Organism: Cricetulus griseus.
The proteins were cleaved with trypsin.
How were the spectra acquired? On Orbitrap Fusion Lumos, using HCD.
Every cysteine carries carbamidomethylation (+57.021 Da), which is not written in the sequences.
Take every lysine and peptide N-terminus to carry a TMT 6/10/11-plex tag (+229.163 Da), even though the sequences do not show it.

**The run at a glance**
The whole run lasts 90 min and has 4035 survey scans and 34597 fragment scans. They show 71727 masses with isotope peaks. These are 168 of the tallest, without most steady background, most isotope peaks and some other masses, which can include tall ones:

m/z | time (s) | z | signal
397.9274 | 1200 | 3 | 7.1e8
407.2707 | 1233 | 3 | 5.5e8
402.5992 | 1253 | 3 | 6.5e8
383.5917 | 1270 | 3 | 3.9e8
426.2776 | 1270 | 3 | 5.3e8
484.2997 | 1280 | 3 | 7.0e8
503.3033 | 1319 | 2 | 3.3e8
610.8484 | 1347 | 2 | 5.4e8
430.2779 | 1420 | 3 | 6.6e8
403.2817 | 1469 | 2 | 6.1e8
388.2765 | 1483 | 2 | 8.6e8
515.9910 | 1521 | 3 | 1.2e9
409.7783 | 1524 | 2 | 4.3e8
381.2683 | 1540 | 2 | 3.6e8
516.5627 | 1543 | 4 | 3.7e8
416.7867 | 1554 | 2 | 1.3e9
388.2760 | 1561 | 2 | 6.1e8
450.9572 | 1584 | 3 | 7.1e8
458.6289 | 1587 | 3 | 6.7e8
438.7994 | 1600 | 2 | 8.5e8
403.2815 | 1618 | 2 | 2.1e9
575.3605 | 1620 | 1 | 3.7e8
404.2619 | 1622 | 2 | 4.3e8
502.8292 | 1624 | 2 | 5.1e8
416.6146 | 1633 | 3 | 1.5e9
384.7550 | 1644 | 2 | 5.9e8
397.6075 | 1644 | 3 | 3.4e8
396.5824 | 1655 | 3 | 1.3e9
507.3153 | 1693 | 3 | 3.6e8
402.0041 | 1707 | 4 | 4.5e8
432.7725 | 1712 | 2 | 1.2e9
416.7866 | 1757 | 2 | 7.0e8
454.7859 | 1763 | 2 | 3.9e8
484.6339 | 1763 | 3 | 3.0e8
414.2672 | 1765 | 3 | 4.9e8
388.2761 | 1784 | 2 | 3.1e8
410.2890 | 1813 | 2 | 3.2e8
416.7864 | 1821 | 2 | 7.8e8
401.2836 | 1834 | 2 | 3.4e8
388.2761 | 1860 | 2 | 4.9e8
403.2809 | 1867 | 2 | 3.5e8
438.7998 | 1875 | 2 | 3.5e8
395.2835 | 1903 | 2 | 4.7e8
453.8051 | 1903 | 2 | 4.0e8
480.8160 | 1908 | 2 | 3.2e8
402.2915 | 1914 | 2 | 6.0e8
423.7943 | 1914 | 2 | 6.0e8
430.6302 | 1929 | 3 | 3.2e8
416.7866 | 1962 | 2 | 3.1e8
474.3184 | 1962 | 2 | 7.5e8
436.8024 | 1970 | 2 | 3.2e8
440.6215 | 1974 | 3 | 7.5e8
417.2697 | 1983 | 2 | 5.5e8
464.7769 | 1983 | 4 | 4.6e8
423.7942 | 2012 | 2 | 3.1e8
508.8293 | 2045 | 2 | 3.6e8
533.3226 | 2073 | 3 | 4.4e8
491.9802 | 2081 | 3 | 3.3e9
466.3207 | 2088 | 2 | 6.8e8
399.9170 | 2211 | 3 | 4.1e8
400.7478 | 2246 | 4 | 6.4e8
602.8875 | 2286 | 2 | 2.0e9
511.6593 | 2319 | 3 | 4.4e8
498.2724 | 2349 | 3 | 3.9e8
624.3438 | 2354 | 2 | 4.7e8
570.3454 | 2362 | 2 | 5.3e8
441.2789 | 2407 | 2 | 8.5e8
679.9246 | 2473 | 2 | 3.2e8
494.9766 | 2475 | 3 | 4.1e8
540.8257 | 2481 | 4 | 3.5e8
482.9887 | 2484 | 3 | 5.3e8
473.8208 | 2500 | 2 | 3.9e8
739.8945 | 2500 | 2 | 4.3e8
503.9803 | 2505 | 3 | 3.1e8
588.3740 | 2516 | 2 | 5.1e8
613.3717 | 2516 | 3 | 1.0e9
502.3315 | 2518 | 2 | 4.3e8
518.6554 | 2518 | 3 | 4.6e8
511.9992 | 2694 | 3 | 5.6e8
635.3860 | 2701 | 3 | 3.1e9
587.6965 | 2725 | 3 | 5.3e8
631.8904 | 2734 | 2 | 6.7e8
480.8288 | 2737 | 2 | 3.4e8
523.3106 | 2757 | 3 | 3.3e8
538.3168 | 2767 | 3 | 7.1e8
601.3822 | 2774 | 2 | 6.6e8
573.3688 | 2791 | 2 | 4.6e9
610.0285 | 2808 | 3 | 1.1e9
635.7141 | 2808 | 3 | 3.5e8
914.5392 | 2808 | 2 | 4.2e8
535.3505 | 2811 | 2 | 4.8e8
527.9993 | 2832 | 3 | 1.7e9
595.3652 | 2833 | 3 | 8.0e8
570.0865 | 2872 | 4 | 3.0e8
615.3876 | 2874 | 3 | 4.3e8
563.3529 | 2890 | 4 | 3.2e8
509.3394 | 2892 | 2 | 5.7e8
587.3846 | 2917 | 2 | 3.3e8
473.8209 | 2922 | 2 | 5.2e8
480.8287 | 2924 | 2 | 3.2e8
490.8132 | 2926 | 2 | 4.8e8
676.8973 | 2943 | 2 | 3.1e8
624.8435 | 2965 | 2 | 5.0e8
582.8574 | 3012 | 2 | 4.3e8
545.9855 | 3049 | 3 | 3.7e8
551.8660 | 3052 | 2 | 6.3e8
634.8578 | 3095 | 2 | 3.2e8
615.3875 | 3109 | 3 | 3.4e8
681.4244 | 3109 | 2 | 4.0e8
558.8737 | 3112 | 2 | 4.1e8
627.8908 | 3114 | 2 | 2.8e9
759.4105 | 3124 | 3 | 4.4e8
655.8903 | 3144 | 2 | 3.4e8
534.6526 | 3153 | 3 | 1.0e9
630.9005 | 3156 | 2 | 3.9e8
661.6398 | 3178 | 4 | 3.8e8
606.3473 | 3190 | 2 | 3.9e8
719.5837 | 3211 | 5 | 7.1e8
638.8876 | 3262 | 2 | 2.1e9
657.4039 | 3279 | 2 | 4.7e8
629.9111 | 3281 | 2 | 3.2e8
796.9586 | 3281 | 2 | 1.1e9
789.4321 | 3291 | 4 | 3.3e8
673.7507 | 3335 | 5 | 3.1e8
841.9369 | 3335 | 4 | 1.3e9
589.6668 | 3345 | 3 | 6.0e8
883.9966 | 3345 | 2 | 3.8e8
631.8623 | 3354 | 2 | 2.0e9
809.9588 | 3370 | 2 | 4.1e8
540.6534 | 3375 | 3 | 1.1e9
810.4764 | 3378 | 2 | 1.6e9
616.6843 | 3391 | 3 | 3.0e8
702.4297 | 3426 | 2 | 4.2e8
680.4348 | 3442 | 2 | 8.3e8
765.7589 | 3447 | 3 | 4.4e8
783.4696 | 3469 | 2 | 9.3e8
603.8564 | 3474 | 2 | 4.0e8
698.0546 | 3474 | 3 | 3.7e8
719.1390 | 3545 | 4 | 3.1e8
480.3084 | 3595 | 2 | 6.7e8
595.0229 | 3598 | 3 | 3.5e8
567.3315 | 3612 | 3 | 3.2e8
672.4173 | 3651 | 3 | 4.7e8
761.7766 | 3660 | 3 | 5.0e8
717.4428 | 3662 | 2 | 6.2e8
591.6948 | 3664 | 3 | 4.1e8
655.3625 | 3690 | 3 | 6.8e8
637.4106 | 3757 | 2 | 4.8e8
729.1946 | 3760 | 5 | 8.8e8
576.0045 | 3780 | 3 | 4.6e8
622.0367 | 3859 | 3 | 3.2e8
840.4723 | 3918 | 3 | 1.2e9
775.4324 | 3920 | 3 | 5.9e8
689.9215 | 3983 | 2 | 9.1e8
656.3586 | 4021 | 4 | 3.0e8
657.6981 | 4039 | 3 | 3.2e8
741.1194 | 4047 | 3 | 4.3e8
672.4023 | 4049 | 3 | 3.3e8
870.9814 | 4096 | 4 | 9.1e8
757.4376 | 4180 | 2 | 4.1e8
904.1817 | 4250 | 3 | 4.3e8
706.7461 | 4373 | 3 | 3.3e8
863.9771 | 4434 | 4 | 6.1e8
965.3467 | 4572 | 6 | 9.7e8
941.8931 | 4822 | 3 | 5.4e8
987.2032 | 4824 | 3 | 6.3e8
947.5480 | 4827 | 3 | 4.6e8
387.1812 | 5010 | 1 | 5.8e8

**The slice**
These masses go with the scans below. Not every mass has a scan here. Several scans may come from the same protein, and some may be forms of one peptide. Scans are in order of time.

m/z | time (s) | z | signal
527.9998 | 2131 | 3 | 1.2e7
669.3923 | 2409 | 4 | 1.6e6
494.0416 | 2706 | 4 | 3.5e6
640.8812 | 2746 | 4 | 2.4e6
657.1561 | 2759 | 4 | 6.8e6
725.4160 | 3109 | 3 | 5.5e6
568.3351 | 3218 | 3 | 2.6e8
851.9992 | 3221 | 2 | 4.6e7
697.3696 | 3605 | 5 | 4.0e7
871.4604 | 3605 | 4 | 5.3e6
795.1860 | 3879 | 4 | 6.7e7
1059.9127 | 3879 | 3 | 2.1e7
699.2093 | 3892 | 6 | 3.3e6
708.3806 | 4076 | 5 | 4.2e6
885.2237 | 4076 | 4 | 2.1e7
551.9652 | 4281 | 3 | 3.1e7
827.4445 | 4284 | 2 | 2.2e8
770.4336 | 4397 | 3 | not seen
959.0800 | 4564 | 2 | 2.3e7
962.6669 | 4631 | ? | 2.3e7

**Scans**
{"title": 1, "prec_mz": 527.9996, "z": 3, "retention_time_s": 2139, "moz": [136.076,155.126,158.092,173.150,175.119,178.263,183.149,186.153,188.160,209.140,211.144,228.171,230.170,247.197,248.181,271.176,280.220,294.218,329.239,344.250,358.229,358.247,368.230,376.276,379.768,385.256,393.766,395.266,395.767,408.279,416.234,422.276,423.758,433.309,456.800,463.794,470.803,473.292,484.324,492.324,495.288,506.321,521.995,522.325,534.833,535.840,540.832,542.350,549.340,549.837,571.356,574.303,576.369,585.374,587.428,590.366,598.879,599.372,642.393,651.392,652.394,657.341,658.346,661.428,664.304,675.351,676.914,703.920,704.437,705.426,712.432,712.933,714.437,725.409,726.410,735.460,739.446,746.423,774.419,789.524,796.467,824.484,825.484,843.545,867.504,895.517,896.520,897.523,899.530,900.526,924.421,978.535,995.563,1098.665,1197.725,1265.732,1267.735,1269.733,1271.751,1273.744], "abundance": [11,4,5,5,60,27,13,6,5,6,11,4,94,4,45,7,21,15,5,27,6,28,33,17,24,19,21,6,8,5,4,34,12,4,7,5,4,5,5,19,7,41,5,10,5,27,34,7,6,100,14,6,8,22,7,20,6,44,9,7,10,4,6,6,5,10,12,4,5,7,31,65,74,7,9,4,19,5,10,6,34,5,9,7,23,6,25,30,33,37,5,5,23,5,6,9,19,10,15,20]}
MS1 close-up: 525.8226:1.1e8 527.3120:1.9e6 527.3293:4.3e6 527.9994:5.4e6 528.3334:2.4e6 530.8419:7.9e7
Fragment assignments:
y_1: 175.119
y_3: 385.256
y_4: 484.324
y_5: 571.356
y_6: 642.393
y_7: 739.446
y_8: 796.467
y_9: 867.504
y_10: 995.563
b_1: 587.428
b_1^2: 294.218
b_2^2: 358.247
b_3^2: 393.766
b_4: 843.545
b_4^2: 422.276
b_5^2: 470.803
b_6^2: 506.321
b_7: 1098.665
b_7^2: 549.837
b_8: 1197.725
b_8^2: 599.372
b_10^2: 704.437
y_1-17: 158.092
y_2-17: 271.176
y_3-17: 368.230
y_10-17: 978.535
b_7-18^2: 540.832
b_8-18^2: 590.366
precursor-18^3: 521.995
precursor-17^3: 522.325
tag ion: 230.170
Proposed peptides:
* KQAGPASVPLR (99%)
Protein: Protein disulfide-isomerase (A0A8C2LPG3)

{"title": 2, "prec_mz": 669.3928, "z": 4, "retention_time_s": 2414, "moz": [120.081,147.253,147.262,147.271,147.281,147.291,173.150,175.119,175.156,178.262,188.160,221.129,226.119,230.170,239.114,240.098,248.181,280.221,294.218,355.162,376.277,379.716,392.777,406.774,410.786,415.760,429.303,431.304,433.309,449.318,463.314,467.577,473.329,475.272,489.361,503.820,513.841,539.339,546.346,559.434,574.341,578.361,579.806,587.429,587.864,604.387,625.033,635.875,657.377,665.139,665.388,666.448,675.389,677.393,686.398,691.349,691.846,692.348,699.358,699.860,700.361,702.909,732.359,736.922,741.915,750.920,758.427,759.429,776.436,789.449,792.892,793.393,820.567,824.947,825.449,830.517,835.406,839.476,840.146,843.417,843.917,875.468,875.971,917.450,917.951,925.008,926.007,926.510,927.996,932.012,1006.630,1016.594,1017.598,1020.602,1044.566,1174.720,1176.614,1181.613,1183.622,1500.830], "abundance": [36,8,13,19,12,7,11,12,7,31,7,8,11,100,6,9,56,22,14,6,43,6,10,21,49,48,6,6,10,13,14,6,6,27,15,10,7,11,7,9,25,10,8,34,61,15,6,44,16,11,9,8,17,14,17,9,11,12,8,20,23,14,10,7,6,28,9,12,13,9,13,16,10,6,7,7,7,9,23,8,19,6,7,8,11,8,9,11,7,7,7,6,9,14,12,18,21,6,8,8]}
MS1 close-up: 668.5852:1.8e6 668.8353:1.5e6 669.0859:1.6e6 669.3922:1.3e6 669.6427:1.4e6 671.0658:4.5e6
Fragment assignments:
y_1: 376.277
y_3: 820.567
y_3^2: 410.786
y_5: 1006.630
y_5^2: 503.820
y_6^2: 539.339
y_7: 1174.720
y_7^2: 587.864
y_9^2: 702.909
y_11^2: 824.947
y_12^2: 875.468
y_13^2: 932.012
y_15^2: 1044.566
b_1: 587.429
b_1^2: 294.218
b_3^2: 406.774
b_4^2: 463.314
b_5^2: 513.841
b_6^2: 578.361
b_7^2: 635.875
b_8^2: 686.398
b_9: 1500.830
b_9^2: 750.920
b_13^2: 927.996
b_8-18^2: 677.393
b_9-18^2: 741.915
a_1: 559.434
precursor-17^4: 665.139
int(PAAD): 355.162
tag ion: 230.170
precursor-17^4+i: 665.388
y_11^2+i: 825.449
y_12^2+i: 875.971
Proposed peptides:
* KPQLTEDTEPAADSKK (99%)
Protein: Breast cancer type 1 susceptibility protein homolog (Brca1, A0A8C2M647)

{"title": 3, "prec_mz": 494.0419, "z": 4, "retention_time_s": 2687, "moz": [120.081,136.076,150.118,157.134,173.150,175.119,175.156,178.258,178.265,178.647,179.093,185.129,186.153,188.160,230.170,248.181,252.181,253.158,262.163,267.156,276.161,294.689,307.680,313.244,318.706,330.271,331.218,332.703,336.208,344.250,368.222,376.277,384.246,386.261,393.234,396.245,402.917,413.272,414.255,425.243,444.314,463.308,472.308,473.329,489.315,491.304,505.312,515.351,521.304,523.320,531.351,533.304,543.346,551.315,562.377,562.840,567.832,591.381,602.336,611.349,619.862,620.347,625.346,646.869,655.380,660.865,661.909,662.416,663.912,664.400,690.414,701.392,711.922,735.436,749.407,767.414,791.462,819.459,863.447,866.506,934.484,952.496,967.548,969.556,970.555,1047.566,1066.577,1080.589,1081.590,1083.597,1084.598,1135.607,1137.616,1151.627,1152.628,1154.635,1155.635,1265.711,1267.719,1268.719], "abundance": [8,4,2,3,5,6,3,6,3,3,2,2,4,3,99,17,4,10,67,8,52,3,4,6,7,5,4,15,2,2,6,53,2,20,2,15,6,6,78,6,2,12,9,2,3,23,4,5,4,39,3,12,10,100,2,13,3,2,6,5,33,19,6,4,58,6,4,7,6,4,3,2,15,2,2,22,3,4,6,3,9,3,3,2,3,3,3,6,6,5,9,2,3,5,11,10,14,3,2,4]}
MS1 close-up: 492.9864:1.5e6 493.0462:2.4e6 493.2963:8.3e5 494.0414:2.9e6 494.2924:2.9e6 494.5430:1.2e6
Fragment assignments:
y_1: 376.277
y_2: 491.304
y_3: 620.347
y_4: 767.414
y_5^2: 562.840
y_6^2: 619.862
y_7^2: 655.380
y_8^2: 711.922
b_2: 414.255
b_3: 551.315
b_3^2: 276.161
b_4: 664.400
b_4^2: 332.703
b_5: 735.436
b_5^2: 368.222
b_6^2: 425.243
b_7^3: 402.917
y_3-18: 602.336
y_4-18: 749.407
y_6-17^2: 611.349
y_7-17^2: 646.869
b_2-18: 396.245
b_3-18^2: 267.156
a_2: 386.261
a_3: 523.320
int(LA-28): 157.134
int(LA): 185.129
int(NK-28): 444.314
int(NK): 472.308
int(ANK): 543.346
int(ANKF): 690.414
imm F: 120.081
tag ion: 230.170
Proposed peptides:
* PSHLANKFEDK (99%)
Protein: Protein disulfide-isomerase (A0A8C2LPG3)

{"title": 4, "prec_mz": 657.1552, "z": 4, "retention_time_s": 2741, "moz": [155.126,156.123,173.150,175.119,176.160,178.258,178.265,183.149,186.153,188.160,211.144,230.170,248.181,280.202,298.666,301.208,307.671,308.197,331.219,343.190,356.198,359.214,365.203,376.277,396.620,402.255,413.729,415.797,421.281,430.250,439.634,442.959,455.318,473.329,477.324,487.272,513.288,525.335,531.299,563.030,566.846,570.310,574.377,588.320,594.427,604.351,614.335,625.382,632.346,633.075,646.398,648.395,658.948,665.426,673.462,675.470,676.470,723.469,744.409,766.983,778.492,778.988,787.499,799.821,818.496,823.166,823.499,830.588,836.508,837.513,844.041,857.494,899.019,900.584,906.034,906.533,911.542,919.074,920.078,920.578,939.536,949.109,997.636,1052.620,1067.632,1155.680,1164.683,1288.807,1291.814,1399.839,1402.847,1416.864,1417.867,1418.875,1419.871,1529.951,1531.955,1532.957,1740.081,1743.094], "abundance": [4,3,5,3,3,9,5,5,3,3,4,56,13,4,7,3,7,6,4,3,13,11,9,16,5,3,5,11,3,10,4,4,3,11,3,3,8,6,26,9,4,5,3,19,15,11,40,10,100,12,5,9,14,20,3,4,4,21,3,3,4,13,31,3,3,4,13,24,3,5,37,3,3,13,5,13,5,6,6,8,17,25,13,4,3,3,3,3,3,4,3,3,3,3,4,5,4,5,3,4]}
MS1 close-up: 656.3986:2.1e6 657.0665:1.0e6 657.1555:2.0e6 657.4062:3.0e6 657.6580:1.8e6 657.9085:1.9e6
Fragment assignments:
y_1: 376.277
y_3: 830.588
y_3^2: 415.797
y_4^2: 594.427
y_4^3: 396.620
y_5^2: 658.948
y_5^3: 439.634
y_6^2: 723.469
y_7^2: 787.499
y_7^3: 525.335
y_8^2: 844.041
y_8^3: 563.030
y_9^2: 900.584
y_10^2: 949.109
y_10^3: 633.075
y_11^2: 997.636
y_11^3: 665.426
b_1: 359.214
b_2: 430.250
b_3: 531.299
b_4: 632.346
b_7: 939.536
b_8: 1052.620
y_7-18^2: 778.492
y_7-17^2: 778.988
b_3-18: 513.288
b_4-18: 614.335
a_1: 331.219
a_2: 402.255
a_4: 604.351
a_7: 911.542
int(PI-28): 183.149
int(PI): 211.144
int(PPI): 308.197
int(PPII): 421.281
int(KP): 455.318
int(QEEK): 744.409
tag ion: 230.170
Proposed peptides:
* EATTPPIIQEEKPKK (99%)
Protein: Protein disulfide-isomerase (A0A8C2LPG3)

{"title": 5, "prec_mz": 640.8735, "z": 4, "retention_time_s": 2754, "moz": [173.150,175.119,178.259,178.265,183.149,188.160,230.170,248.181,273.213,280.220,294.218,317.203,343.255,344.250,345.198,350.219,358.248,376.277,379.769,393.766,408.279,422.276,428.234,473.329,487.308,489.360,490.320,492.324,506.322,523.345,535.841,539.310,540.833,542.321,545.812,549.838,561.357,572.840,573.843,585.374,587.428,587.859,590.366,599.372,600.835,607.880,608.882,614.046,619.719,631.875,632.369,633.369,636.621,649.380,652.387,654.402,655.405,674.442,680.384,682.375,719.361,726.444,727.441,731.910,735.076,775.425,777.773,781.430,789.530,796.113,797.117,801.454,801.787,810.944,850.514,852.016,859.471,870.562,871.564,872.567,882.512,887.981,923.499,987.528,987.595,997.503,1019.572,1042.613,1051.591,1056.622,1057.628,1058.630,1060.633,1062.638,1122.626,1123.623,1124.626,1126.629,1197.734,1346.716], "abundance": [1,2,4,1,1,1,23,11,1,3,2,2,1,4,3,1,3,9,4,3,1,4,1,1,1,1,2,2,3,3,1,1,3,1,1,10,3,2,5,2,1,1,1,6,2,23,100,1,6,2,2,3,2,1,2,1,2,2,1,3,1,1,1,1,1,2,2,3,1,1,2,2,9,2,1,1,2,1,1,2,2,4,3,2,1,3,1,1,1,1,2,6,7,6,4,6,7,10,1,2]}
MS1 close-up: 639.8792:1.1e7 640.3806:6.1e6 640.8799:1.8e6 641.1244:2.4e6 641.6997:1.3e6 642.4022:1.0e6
Against scan 1, the neutral mass is about 978.49 Da heavier. Recurring here: that scan's b_1^2, b_2^2, b_3^2, b_4^2, b_6^2, b_7^2, b_8 and b_8^2.
Fragment assignments:
y_1: 376.277
y_2: 523.345
y_3: 652.387
y_4: 781.430
y_6: 997.503
y_9^2: 682.375
y_10^2: 731.910
y_11^2: 775.425
y_12^2: 810.944
y_13^2: 859.471
y_14^2: 887.981
y_15^2: 923.499
y_16^2: 987.528
b_1: 587.428
b_1^2: 294.218
b_2^2: 358.248
b_3^2: 393.766
b_4^2: 422.276
b_6^2: 506.322
b_7^2: 549.838
b_8: 1197.734
b_8^2: 599.372
b_15^2: 1019.572
y_9-17: 1346.716
b_7-18^2: 540.833
b_8-18^2: 590.366
precursor-17^4: 636.621
tag ion: 230.170
Proposed peptides:
* KQAGPASVPLRSEEEFK (99%)
Protein: Protein disulfide-isomerase (A0A8C2LPG3)

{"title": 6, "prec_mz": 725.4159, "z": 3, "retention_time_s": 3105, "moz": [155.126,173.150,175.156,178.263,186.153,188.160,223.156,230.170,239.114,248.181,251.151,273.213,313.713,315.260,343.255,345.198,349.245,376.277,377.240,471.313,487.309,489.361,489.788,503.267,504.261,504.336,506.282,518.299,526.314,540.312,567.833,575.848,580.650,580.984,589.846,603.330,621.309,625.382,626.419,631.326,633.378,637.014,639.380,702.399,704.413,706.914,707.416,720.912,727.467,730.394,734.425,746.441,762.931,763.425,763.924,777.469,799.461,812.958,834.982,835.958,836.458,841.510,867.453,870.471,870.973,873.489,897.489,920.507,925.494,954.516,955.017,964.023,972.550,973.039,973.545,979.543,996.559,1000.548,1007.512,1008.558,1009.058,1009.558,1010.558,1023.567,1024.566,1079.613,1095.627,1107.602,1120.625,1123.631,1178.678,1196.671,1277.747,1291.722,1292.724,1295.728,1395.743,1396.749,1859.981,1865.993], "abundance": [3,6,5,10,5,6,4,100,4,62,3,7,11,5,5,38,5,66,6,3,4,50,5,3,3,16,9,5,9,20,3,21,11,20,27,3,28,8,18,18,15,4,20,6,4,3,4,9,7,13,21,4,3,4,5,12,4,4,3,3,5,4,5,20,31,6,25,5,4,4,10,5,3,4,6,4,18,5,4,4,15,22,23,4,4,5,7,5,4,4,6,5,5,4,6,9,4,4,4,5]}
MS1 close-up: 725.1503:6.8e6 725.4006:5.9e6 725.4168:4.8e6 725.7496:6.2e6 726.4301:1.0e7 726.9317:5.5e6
Fragment assignments:
y_1: 376.277
y_2: 504.336
y_3: 633.378
y_4: 734.425
y_5: 897.489
y_6: 996.559
y_7: 1095.627
y_8: 1196.671
y_9^2: 777.469
y_10^2: 834.982
b_1: 377.240
b_2: 506.282
b_3: 621.309
b_4^2: 489.788
b_5: 1079.613
b_5^2: 540.312
b_6: 1178.678
b_6^2: 589.846
b_7: 1277.747
b_7^2: 639.380
b_8^2: 720.912
b_10^2: 835.958
y_2-17: 487.309
a_1: 349.245
tag ion: 230.170
b_10^2+i: 836.458
Proposed peptides:
* FEDKTVVYTEQK (99%)
Protein: Protein disulfide-isomerase (A0A8C2LPG3)

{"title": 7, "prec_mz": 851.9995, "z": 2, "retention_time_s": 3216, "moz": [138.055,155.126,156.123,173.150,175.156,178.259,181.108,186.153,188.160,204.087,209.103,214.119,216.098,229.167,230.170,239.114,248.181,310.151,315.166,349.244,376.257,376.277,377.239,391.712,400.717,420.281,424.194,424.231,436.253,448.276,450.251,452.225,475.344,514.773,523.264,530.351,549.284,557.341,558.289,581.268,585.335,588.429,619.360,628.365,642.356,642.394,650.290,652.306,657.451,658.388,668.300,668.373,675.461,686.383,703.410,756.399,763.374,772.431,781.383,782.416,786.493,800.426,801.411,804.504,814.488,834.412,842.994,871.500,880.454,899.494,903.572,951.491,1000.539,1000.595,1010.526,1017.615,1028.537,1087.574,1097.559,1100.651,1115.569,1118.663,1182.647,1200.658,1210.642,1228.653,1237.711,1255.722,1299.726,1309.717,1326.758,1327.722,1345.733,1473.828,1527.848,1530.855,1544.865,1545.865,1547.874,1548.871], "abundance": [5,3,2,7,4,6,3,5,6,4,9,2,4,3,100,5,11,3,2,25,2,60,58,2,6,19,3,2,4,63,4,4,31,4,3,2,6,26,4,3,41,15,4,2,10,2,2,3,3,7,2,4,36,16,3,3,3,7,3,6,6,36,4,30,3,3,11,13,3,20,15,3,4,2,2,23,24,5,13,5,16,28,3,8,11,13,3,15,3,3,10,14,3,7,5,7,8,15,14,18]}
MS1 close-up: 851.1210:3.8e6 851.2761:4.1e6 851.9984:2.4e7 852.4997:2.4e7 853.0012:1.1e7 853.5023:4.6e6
Fragment assignments:
y_1: 376.277
y_2: 475.344
y_3: 588.429
y_4: 675.461
y_5: 804.504
y_6: 903.572
y_7: 1017.615
y_8: 1118.663
y_9: 1255.722
y_9^2: 628.365
y_10: 1326.758
b_1: 377.239
b_2: 448.276
b_3: 585.335
b_4: 686.383
b_5: 800.426
b_5^2: 400.717
b_6: 899.494
b_6^2: 450.251
b_7: 1028.537
b_7^2: 514.773
b_8: 1115.569
b_8^2: 558.289
b_9: 1228.653
b_10: 1327.722
y_4-18: 657.451
y_5-18: 786.493
y_7-17: 1000.595
y_8-18: 1100.651
y_9-18: 1237.711
y_9-18^2: 619.360
b_4-18: 668.373
b_5-18: 782.416
b_5-18^2: 391.712
b_7-18: 1010.526
b_8-18: 1097.559
b_8-18^2: 549.284
b_9-18: 1210.642
b_10-18: 1309.717
a_1: 349.244
a_2: 420.281
a_3: 557.341
a_4: 658.388
a_5: 772.431
a_6: 871.500
a_7: 1000.539
a_8: 1087.574
a_9: 1200.658
a_10: 1299.726
precursor-18^2: 842.994
int(AH-28): 181.108
int(AH): 209.103
int(NV): 214.119
int(TN): 216.098
int(HT): 239.114
int(AHT): 310.151
int(TNV): 315.166
int(AHTN): 424.194
int(HTNV): 452.225
tag ion: 230.170
Proposed peptides:
* FAHTNVESLVK (99%)
Protein: Protein disulfide-isomerase (A0A8C2LPG3)

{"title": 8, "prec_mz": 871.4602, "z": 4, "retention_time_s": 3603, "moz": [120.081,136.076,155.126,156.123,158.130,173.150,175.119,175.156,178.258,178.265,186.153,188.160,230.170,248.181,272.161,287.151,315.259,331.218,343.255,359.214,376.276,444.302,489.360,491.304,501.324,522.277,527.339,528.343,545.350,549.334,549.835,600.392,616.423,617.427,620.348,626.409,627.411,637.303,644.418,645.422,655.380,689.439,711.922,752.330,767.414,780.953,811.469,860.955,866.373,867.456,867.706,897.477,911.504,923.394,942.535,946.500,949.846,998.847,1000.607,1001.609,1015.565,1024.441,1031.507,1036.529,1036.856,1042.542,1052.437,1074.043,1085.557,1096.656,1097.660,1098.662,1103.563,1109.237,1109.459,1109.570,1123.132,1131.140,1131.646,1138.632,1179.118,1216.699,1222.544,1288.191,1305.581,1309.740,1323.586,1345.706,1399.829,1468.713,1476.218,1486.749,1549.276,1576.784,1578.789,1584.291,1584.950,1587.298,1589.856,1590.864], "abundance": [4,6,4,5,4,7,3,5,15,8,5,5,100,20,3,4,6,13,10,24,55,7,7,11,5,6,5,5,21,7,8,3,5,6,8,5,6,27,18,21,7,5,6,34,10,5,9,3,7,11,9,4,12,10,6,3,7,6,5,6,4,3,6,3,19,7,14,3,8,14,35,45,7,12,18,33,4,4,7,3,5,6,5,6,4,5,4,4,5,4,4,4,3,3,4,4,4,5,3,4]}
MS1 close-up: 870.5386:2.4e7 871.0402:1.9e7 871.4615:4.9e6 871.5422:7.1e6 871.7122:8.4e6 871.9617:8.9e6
Compared with scan 3, this peptide measures about 1509.67 Da heavier. Shared peaks include scan 3's y_1, y_2, y_3, y_4, y_7^2 and y_8^2.
Fragment assignments:
y_1: 376.276
y_2: 491.304
y_3: 620.348
y_4: 767.414
y_7^2: 655.380
y_8^2: 711.922
y_15^2: 1131.140
b_1: 359.214
b_2: 522.277
b_3: 637.303
b_4: 752.330
b_5: 866.373
b_6: 923.394
b_7: 1052.437
b_8: 1109.459
b_9: 1222.544
b_10: 1323.586
b_23^3: 1036.529
y_13-17^2: 1015.565
b_10-18: 1305.581
a_1: 331.218
a_7: 1024.441
int(GIT): 272.161
imm F: 120.081
imm Y: 136.076
tag ion: 230.170
y_15^2+i: 1131.646
Proposed peptides:
* EYDDNGEGITLFRPSHLANKFEDK (99%)
Protein: Protein disulfide-isomerase (A0A8C2LPG3)
Likely interfering peptide: LTTVPPNVAELK (2+, m/z 870.54): b_2 444.302, y_2 489.360, b_3 545.350, b_4 644.418, y_4 689.439, y_8 1096.656

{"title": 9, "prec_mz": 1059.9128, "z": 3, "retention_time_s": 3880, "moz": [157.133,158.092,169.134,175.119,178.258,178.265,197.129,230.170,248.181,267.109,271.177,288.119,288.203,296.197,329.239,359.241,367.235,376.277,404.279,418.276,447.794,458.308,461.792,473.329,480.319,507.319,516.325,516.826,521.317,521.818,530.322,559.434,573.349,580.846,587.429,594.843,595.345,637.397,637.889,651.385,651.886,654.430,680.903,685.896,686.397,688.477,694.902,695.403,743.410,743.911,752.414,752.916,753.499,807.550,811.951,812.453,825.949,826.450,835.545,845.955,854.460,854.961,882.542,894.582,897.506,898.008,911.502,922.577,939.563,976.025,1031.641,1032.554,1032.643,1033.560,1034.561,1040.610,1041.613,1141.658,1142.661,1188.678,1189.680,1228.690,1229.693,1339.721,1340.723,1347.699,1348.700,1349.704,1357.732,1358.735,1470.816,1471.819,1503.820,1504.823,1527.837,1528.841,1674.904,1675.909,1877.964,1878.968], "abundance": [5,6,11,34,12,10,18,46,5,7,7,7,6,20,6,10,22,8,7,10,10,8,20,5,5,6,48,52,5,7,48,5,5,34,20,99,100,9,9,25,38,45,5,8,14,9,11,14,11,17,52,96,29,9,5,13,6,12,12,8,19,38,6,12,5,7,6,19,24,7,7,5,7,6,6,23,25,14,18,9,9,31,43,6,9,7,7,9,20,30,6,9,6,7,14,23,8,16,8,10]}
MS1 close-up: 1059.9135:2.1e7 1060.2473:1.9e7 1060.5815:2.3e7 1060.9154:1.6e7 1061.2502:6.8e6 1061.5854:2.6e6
Fragment assignments:
y_1: 175.119
y_2: 288.203
y_3: 359.241
y_4: 458.308
y_6: 654.430
y_7: 753.499
y_8: 882.542
y_9: 939.563
y_10: 1040.610
y_11: 1141.658
y_12: 1228.690
y_13: 1357.732
y_14: 1470.816
y_15: 1527.837
y_16: 1674.904
b_1: 587.429
b_2: 688.477
b_3: 835.545
b_3^2: 418.276
b_4: 922.577
b_4^2: 461.792
b_5^2: 530.322
b_6: 1188.678
b_6^2: 594.843
b_7^2: 651.385
b_8^2: 694.902
b_9: 1503.820
b_9^2: 752.414
b_10^2: 825.949
b_11^2: 854.460
y_1-17: 158.092
y_2-17: 271.177
y_6-17: 637.397
y_13-18: 1339.721
b_5-18^2: 521.317
b_8-18^2: 685.896
b_9-18^2: 743.410
a_1: 559.434
a_3: 807.550
a_4: 894.582
int(VP-28): 169.134
int(VP): 197.129
int(HE): 267.109
int(TGE): 288.119
int(VPV): 296.197
int(PVVA): 367.235
int(PVVAI): 480.319
tag ion: 230.170
b_6^2+i: 595.345
b_7^2+i: 651.886
b_8^2+i: 695.403
b_9-18^2+i: 743.911
b_11^2+i: 854.961
y_10+i: 1041.613
y_11+i: 1142.661
b_6+i: 1189.680
y_12+i: 1229.693
y_13-18+i: 1340.723
y_13+i: 1358.735
y_14+i: 1471.819
b_9+i: 1504.823
y_15+i: 1528.841
Proposed peptides:
* KTFSHELSDFGLESTTGEVPVVAIR (99%)
Protein: Protein disulfide-isomerase (A0A8C2LPG3)

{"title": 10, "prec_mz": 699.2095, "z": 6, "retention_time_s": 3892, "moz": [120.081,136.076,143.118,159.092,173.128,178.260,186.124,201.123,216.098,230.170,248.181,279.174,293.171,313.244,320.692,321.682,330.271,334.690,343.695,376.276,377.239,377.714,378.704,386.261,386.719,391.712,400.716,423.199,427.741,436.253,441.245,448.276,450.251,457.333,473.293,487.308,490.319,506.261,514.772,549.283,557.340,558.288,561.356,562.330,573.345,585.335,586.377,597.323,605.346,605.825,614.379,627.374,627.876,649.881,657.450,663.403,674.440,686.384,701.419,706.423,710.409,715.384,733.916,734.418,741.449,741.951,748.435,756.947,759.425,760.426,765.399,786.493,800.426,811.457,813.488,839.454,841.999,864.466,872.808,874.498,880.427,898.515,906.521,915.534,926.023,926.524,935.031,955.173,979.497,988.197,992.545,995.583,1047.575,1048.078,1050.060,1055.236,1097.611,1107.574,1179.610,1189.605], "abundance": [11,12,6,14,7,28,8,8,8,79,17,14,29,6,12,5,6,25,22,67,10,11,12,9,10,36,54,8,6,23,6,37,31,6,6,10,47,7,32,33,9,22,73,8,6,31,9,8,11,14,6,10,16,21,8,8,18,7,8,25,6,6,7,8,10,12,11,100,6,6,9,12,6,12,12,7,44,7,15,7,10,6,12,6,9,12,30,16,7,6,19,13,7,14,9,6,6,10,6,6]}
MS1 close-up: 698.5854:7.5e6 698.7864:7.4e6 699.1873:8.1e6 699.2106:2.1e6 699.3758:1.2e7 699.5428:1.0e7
Compared with scan 7, the neutral mass is about 2487.23 Da heavier. Recurring here: scan 7's b_3, b_4, b_5, b_5^2, b_6^2, b_7^2, b_8^2 and y_1.
Fragment assignments:
y_1: 376.276
y_2: 490.319
y_3: 561.356
y_4: 674.440
y_7: 995.583
y_9^2: 649.881
y_10^2: 706.423
y_11^2: 756.947
y_12^2: 813.488
y_13^2: 841.999
y_14^2: 906.521
y_15^2: 935.031
y_16^2: 992.545
y_17^2: 1050.060
y_18^2: 1107.574
y_21^3: 955.173
y_22^3: 988.197
b_1: 377.239
b_2: 448.276
b_3: 585.335
b_3^2: 293.171
b_4: 686.384
b_4^2: 343.695
b_5: 800.426
b_5^2: 400.716
b_6^2: 450.251
b_7^2: 514.772
b_8^2: 558.288
b_11^3: 562.330
b_12^3: 605.346
y_2-17: 473.293
y_11-17^2: 748.435
y_15-18^2: 926.023
y_15-17^2: 926.524
b_4-18^2: 334.690
b_5-18^2: 391.712
b_6-18^2: 441.245
b_7-17^2: 506.261
b_8-18^2: 549.283
b_9-18^2: 605.825
a_3: 557.340
int(SL-28): 173.128
int(SL): 201.123
int(TN): 216.098
int(VK): 457.333
int(KE): 487.308
int(VKE): 586.377
int(SLVK): 657.450
int(KEYD): 765.399
imm F: 120.081
imm Y: 136.076
tag ion: 230.170
Proposed peptides:
* FAHTNVESLVKEYDDN(+0.98)GEGITLFRPSHLANK (98%)
Protein: Protein disulfide-isomerase (A0A8C2LPG3)

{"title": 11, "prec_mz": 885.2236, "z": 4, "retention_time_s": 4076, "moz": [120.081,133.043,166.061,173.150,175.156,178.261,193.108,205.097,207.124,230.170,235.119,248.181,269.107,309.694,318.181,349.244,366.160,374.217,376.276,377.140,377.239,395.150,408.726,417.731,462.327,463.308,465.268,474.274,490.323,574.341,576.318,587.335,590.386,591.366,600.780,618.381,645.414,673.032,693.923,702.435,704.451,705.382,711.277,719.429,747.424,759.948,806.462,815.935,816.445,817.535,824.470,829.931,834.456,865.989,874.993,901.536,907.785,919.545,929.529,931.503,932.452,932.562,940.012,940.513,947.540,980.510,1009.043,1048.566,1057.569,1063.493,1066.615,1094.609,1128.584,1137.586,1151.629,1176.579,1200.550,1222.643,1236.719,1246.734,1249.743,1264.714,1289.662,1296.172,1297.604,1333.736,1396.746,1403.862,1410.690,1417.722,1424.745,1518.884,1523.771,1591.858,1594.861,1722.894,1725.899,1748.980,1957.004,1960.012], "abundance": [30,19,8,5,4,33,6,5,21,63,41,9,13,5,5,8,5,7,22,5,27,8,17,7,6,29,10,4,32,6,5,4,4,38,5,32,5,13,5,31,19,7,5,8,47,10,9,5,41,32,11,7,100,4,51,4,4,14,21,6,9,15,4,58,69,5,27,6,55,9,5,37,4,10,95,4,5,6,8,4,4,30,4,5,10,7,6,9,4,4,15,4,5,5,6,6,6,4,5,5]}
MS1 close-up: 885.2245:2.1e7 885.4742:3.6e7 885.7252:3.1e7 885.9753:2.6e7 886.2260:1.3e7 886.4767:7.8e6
Fragment assignments:
y_1: 376.276
y_2: 463.308
y_3: 591.366
y_4: 704.451
y_5: 817.535
y_6: 932.562
y_7^2: 645.414
y_8: 1403.862
y_8^2: 702.435
y_9: 1518.884
y_9^2: 759.948
y_10^2: 824.470
y_11: 1748.980
y_11^2: 874.993
y_12^2: 940.513
y_13^2: 1009.043
y_13^3: 673.032
y_14^2: 1057.569
y_14^3: 705.382
y_15^2: 1137.586
y_17^2: 1222.643
y_18^2: 1296.172
b_1: 377.239
b_2: 490.323
b_3: 618.381
b_4: 747.424
b_5: 834.456
b_6: 947.540
b_7: 1094.609
b_8: 1151.629
b_9: 1264.714
b_10: 1424.745
b_12^2: 829.931
b_19^3: 907.785
b_20^2: 1417.722
y_3-17: 574.341
y_8-17^2: 693.923
y_11-18^2: 865.989
y_12-18^2: 931.503
y_14-18^2: 1048.566
y_15-18^2: 1128.584
b_5-18: 816.445
b_6-18: 929.529
a_1: 349.244
a_2: 462.327
a_3: 590.386
a_4: 719.429
a_5: 806.462
a_6: 919.545
a_7: 1066.615
a_9: 1236.719
a_10: 1396.746
int(FG): 205.097
int(PH-28): 207.124
int(PH): 235.119
int(HM): 269.107
int(IFG): 318.181
int(PHM): 366.160
int(CPH): 395.150
int(DNK): 587.335
int(PHMTED): 711.277
imm F: 120.081
imm C(cam): 133.043
tag ion: 230.170
Proposed peptides:
* FIQESIFGICPHMTEDNKDLIQSK (99%)
Protein: Protein disulfide-isomerase (A0A8C2LPG3)

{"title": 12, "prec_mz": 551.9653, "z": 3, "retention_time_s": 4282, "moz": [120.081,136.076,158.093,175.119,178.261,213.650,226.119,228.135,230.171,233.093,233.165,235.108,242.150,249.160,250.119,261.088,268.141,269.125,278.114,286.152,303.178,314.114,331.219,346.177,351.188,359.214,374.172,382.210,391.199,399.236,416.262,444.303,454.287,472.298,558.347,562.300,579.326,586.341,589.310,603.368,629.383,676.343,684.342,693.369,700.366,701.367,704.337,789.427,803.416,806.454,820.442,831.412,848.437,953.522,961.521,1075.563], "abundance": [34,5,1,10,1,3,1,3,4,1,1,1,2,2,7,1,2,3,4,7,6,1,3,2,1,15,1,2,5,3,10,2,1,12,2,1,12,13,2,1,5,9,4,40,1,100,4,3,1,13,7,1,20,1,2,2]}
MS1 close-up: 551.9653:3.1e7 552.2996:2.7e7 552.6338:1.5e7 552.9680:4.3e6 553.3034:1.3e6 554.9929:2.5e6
Fragment assignments:
y_1: 175.119
y_2: 303.178
y_3: 416.262
y_4: 579.326
y_5: 693.369
y_6: 806.454
y_7: 953.522
b_1: 359.214
b_2: 472.298
b_3: 586.341
b_4: 701.367
b_5: 848.437
b_6: 961.521
b_7: 1075.563
y_1-17: 158.093
y_2-17: 286.152
y_3-17: 399.236
y_4-17: 562.300
y_5-17: 676.343
y_6-17: 789.427
b_2-18: 454.287
b_4-17: 684.342
b_5-17: 831.412
a_1: 331.219
a_2: 444.303
a_3: 558.347
a_5: 820.442
int(LN): 228.135
int(LQ): 242.150
int(NY-28): 250.119
int(NY): 278.114
int(INY): 391.199
imm F: 120.081
imm Y: 136.076
tag ion: 230.171
Proposed peptides:
* ELNDFINYLQR (99%)
Protein: Protein disulfide-isomerase (A0A8C2LPG3)

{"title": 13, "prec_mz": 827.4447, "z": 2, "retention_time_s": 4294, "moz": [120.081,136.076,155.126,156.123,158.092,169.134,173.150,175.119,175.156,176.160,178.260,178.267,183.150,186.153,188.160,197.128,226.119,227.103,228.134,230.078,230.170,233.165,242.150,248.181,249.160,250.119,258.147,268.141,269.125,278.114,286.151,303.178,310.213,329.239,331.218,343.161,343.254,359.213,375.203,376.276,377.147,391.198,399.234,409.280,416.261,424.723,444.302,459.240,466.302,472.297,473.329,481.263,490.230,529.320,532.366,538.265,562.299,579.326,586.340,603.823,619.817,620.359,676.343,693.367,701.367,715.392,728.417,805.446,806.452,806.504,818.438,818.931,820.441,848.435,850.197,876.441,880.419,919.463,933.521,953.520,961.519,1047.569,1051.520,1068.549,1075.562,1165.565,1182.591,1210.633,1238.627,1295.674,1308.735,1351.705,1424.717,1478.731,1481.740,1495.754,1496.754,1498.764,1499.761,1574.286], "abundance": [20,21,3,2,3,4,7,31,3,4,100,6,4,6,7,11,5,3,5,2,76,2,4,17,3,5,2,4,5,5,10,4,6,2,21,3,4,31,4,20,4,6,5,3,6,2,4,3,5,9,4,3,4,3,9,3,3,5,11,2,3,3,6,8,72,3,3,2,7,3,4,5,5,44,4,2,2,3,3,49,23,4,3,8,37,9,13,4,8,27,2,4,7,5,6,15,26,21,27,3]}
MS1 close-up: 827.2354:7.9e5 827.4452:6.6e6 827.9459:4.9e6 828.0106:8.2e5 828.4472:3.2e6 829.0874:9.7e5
Same neutral mass as scan 12, in a different charge state and at about the same time. Shared peaks include scan 12's b_7, y_1, y_2, y_3, y_4, y_5, y_6 and y_7.
Fragment assignments:
y_1: 175.119
y_2: 303.178
y_3: 416.261
y_4: 579.326
y_5: 693.367
y_6: 806.452
y_7: 953.520
y_8: 1068.549
y_9: 1182.591
y_10: 1295.674
b_1: 359.213
b_2: 472.297
b_3: 586.340
b_4: 701.367
b_5: 848.435
b_6: 961.519
b_7: 1075.562
b_8: 1238.627
b_9: 1351.705
y_1-17: 158.092
y_2-17: 286.151
y_3-17: 399.234
y_4-17: 562.299
y_5-17: 676.343
y_8-17: 1051.520
y_9-17: 1165.565
a_1: 331.218
a_2: 444.302
a_5: 820.441
a_6: 933.521
a_7: 1047.569
a_8: 1210.633
precursor-18^2: 818.438
precursor-17^2: 818.931
int(LN): 228.134
int(ND): 230.078
int(LQ): 242.150
int(NY-28): 250.119
int(NY): 278.114
int(LND): 343.161
int(FIN): 375.203
int(NDF): 377.147
int(INY): 391.198
int(LNDF): 490.230
int(FINY): 538.265
imm F: 120.081
imm Y: 136.076
tag ion: 230.170
Proposed peptides:
* ELNDFINYLQR (99%)
Protein: Protein disulfide-isomerase (A0A8C2LPG3)

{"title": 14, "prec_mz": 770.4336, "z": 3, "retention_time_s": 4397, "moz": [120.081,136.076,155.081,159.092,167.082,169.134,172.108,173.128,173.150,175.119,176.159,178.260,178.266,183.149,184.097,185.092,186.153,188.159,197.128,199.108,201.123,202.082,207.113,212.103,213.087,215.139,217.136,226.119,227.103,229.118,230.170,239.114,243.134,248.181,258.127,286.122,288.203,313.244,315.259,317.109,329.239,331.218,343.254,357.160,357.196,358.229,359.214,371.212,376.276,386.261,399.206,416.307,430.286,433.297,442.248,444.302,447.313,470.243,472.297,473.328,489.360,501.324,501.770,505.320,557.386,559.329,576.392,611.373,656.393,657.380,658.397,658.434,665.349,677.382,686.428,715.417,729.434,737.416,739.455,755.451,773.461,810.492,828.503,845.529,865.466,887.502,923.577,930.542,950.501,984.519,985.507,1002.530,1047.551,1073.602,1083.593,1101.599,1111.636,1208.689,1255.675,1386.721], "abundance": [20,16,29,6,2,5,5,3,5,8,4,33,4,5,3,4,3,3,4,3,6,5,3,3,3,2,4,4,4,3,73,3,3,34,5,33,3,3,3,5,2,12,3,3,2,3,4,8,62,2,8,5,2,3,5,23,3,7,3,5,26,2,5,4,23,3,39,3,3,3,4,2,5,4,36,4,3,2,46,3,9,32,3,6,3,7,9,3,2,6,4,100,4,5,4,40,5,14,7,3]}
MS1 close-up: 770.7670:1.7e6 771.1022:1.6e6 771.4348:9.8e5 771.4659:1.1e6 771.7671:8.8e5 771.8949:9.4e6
Fragment assignments:
y_1: 376.276
y_2: 489.360
y_3: 576.392
y_4: 739.455
y_5: 810.492
y_6: 923.577
y_8: 1111.636
y_9: 1208.689
b_1: 331.218
b_2: 444.302
b_3: 557.386
b_4: 686.428
b_5: 773.461
b_6: 887.502
b_7: 1002.530
b_8: 1101.599
b_10: 1255.675
b_11: 1386.721
b_5-18: 755.451
b_7-18: 984.519
b_7-17: 985.507
b_8-18: 1083.593
a_2: 416.307
a_4: 658.434
a_8: 1073.602
int(PG): 155.081
int(VP-28): 169.134
int(SL-28): 173.128
int(VP): 197.128
int(SL): 201.123
int(SN): 202.082
int(LE-28): 215.139
int(LE): 243.134
int(PGM): 286.122
int(SND): 317.109
int(PGML): 399.206
int(PGMLA): 470.243
imm Y: 136.076
tag ion: 230.170
Proposed peptides:
* TILESNDVPGMLAYSLK (99%)
Protein: 26S proteasome non-ATPase regulatory subunit 1 (LOC100760261, A0A8C2MWM2)

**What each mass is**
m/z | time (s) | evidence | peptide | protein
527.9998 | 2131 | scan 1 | KQAGPASVPLR | Protein disulfide-isomerase (A0A8C2LPG3)
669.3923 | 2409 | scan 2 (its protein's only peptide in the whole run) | KPQLTEDTEPAADSKK | Brca1 (rests on one peptide)
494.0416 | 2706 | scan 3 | PSHLANKFEDK | Protein disulfide-isomerase (A0A8C2LPG3)
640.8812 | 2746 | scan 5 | KQAGPASVPLRSEEEFK | Protein disulfide-isomerase (A0A8C2LPG3)
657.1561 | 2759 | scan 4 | EATTPPIIQEEKPKK | Protein disulfide-isomerase (A0A8C2LPG3)
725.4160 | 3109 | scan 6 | FEDKTVVYTEQK | Protein disulfide-isomerase (A0A8C2LPG3)
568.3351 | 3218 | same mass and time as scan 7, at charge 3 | FAHTNVESLVK | Protein disulfide-isomerase (A0A8C2LPG3)
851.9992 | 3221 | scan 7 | FAHTNVESLVK | Protein disulfide-isomerase (A0A8C2LPG3)
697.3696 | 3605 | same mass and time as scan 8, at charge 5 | EYDDNGEGITLFRPSHLANKFEDK | Protein disulfide-isomerase (A0A8C2LPG3)
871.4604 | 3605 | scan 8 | EYDDNGEGITLFRPSHLANKFEDK | Protein disulfide-isomerase (A0A8C2LPG3)
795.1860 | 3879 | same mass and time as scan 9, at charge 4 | KTFSHELSDFGLESTTGEVPVVAIR | Protein disulfide-isomerase (A0A8C2LPG3)
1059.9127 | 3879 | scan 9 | KTFSHELSDFGLESTTGEVPVVAIR | Protein disulfide-isomerase (A0A8C2LPG3)
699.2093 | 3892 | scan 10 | FAHTNVESLVKEYDDN(+0.98)GEGITLFRPSHLANK | Protein disulfide-isomerase (A0A8C2LPG3)
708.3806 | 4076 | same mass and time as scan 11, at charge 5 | FIQESIFGICPHMTEDNKDLIQSK | Protein disulfide-isomerase (A0A8C2LPG3)
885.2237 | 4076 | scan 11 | FIQESIFGICPHMTEDNKDLIQSK | Protein disulfide-isomerase (A0A8C2LPG3)
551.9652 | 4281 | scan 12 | ELNDFINYLQR | Protein disulfide-isomerase (A0A8C2LPG3)
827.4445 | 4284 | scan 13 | ELNDFINYLQR | Protein disulfide-isomerase (A0A8C2LPG3)
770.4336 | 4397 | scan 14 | TILESNDVPGMLAYSLK | 26S proteasome non-ATPase regulatory subunit 1 (A0A8C2MWM2)
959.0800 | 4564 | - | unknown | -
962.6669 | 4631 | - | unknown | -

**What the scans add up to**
- Scans 1, 3, 4, 5, 6, 7, 8, 9, 10, 11, 12 and 13: 11 peptides of Protein disulfide-isomerase (A0A8C2LPG3). These scans cover residues 130-146, 184-226, 235-258, 305-329 and 472-497 of its 505 residues.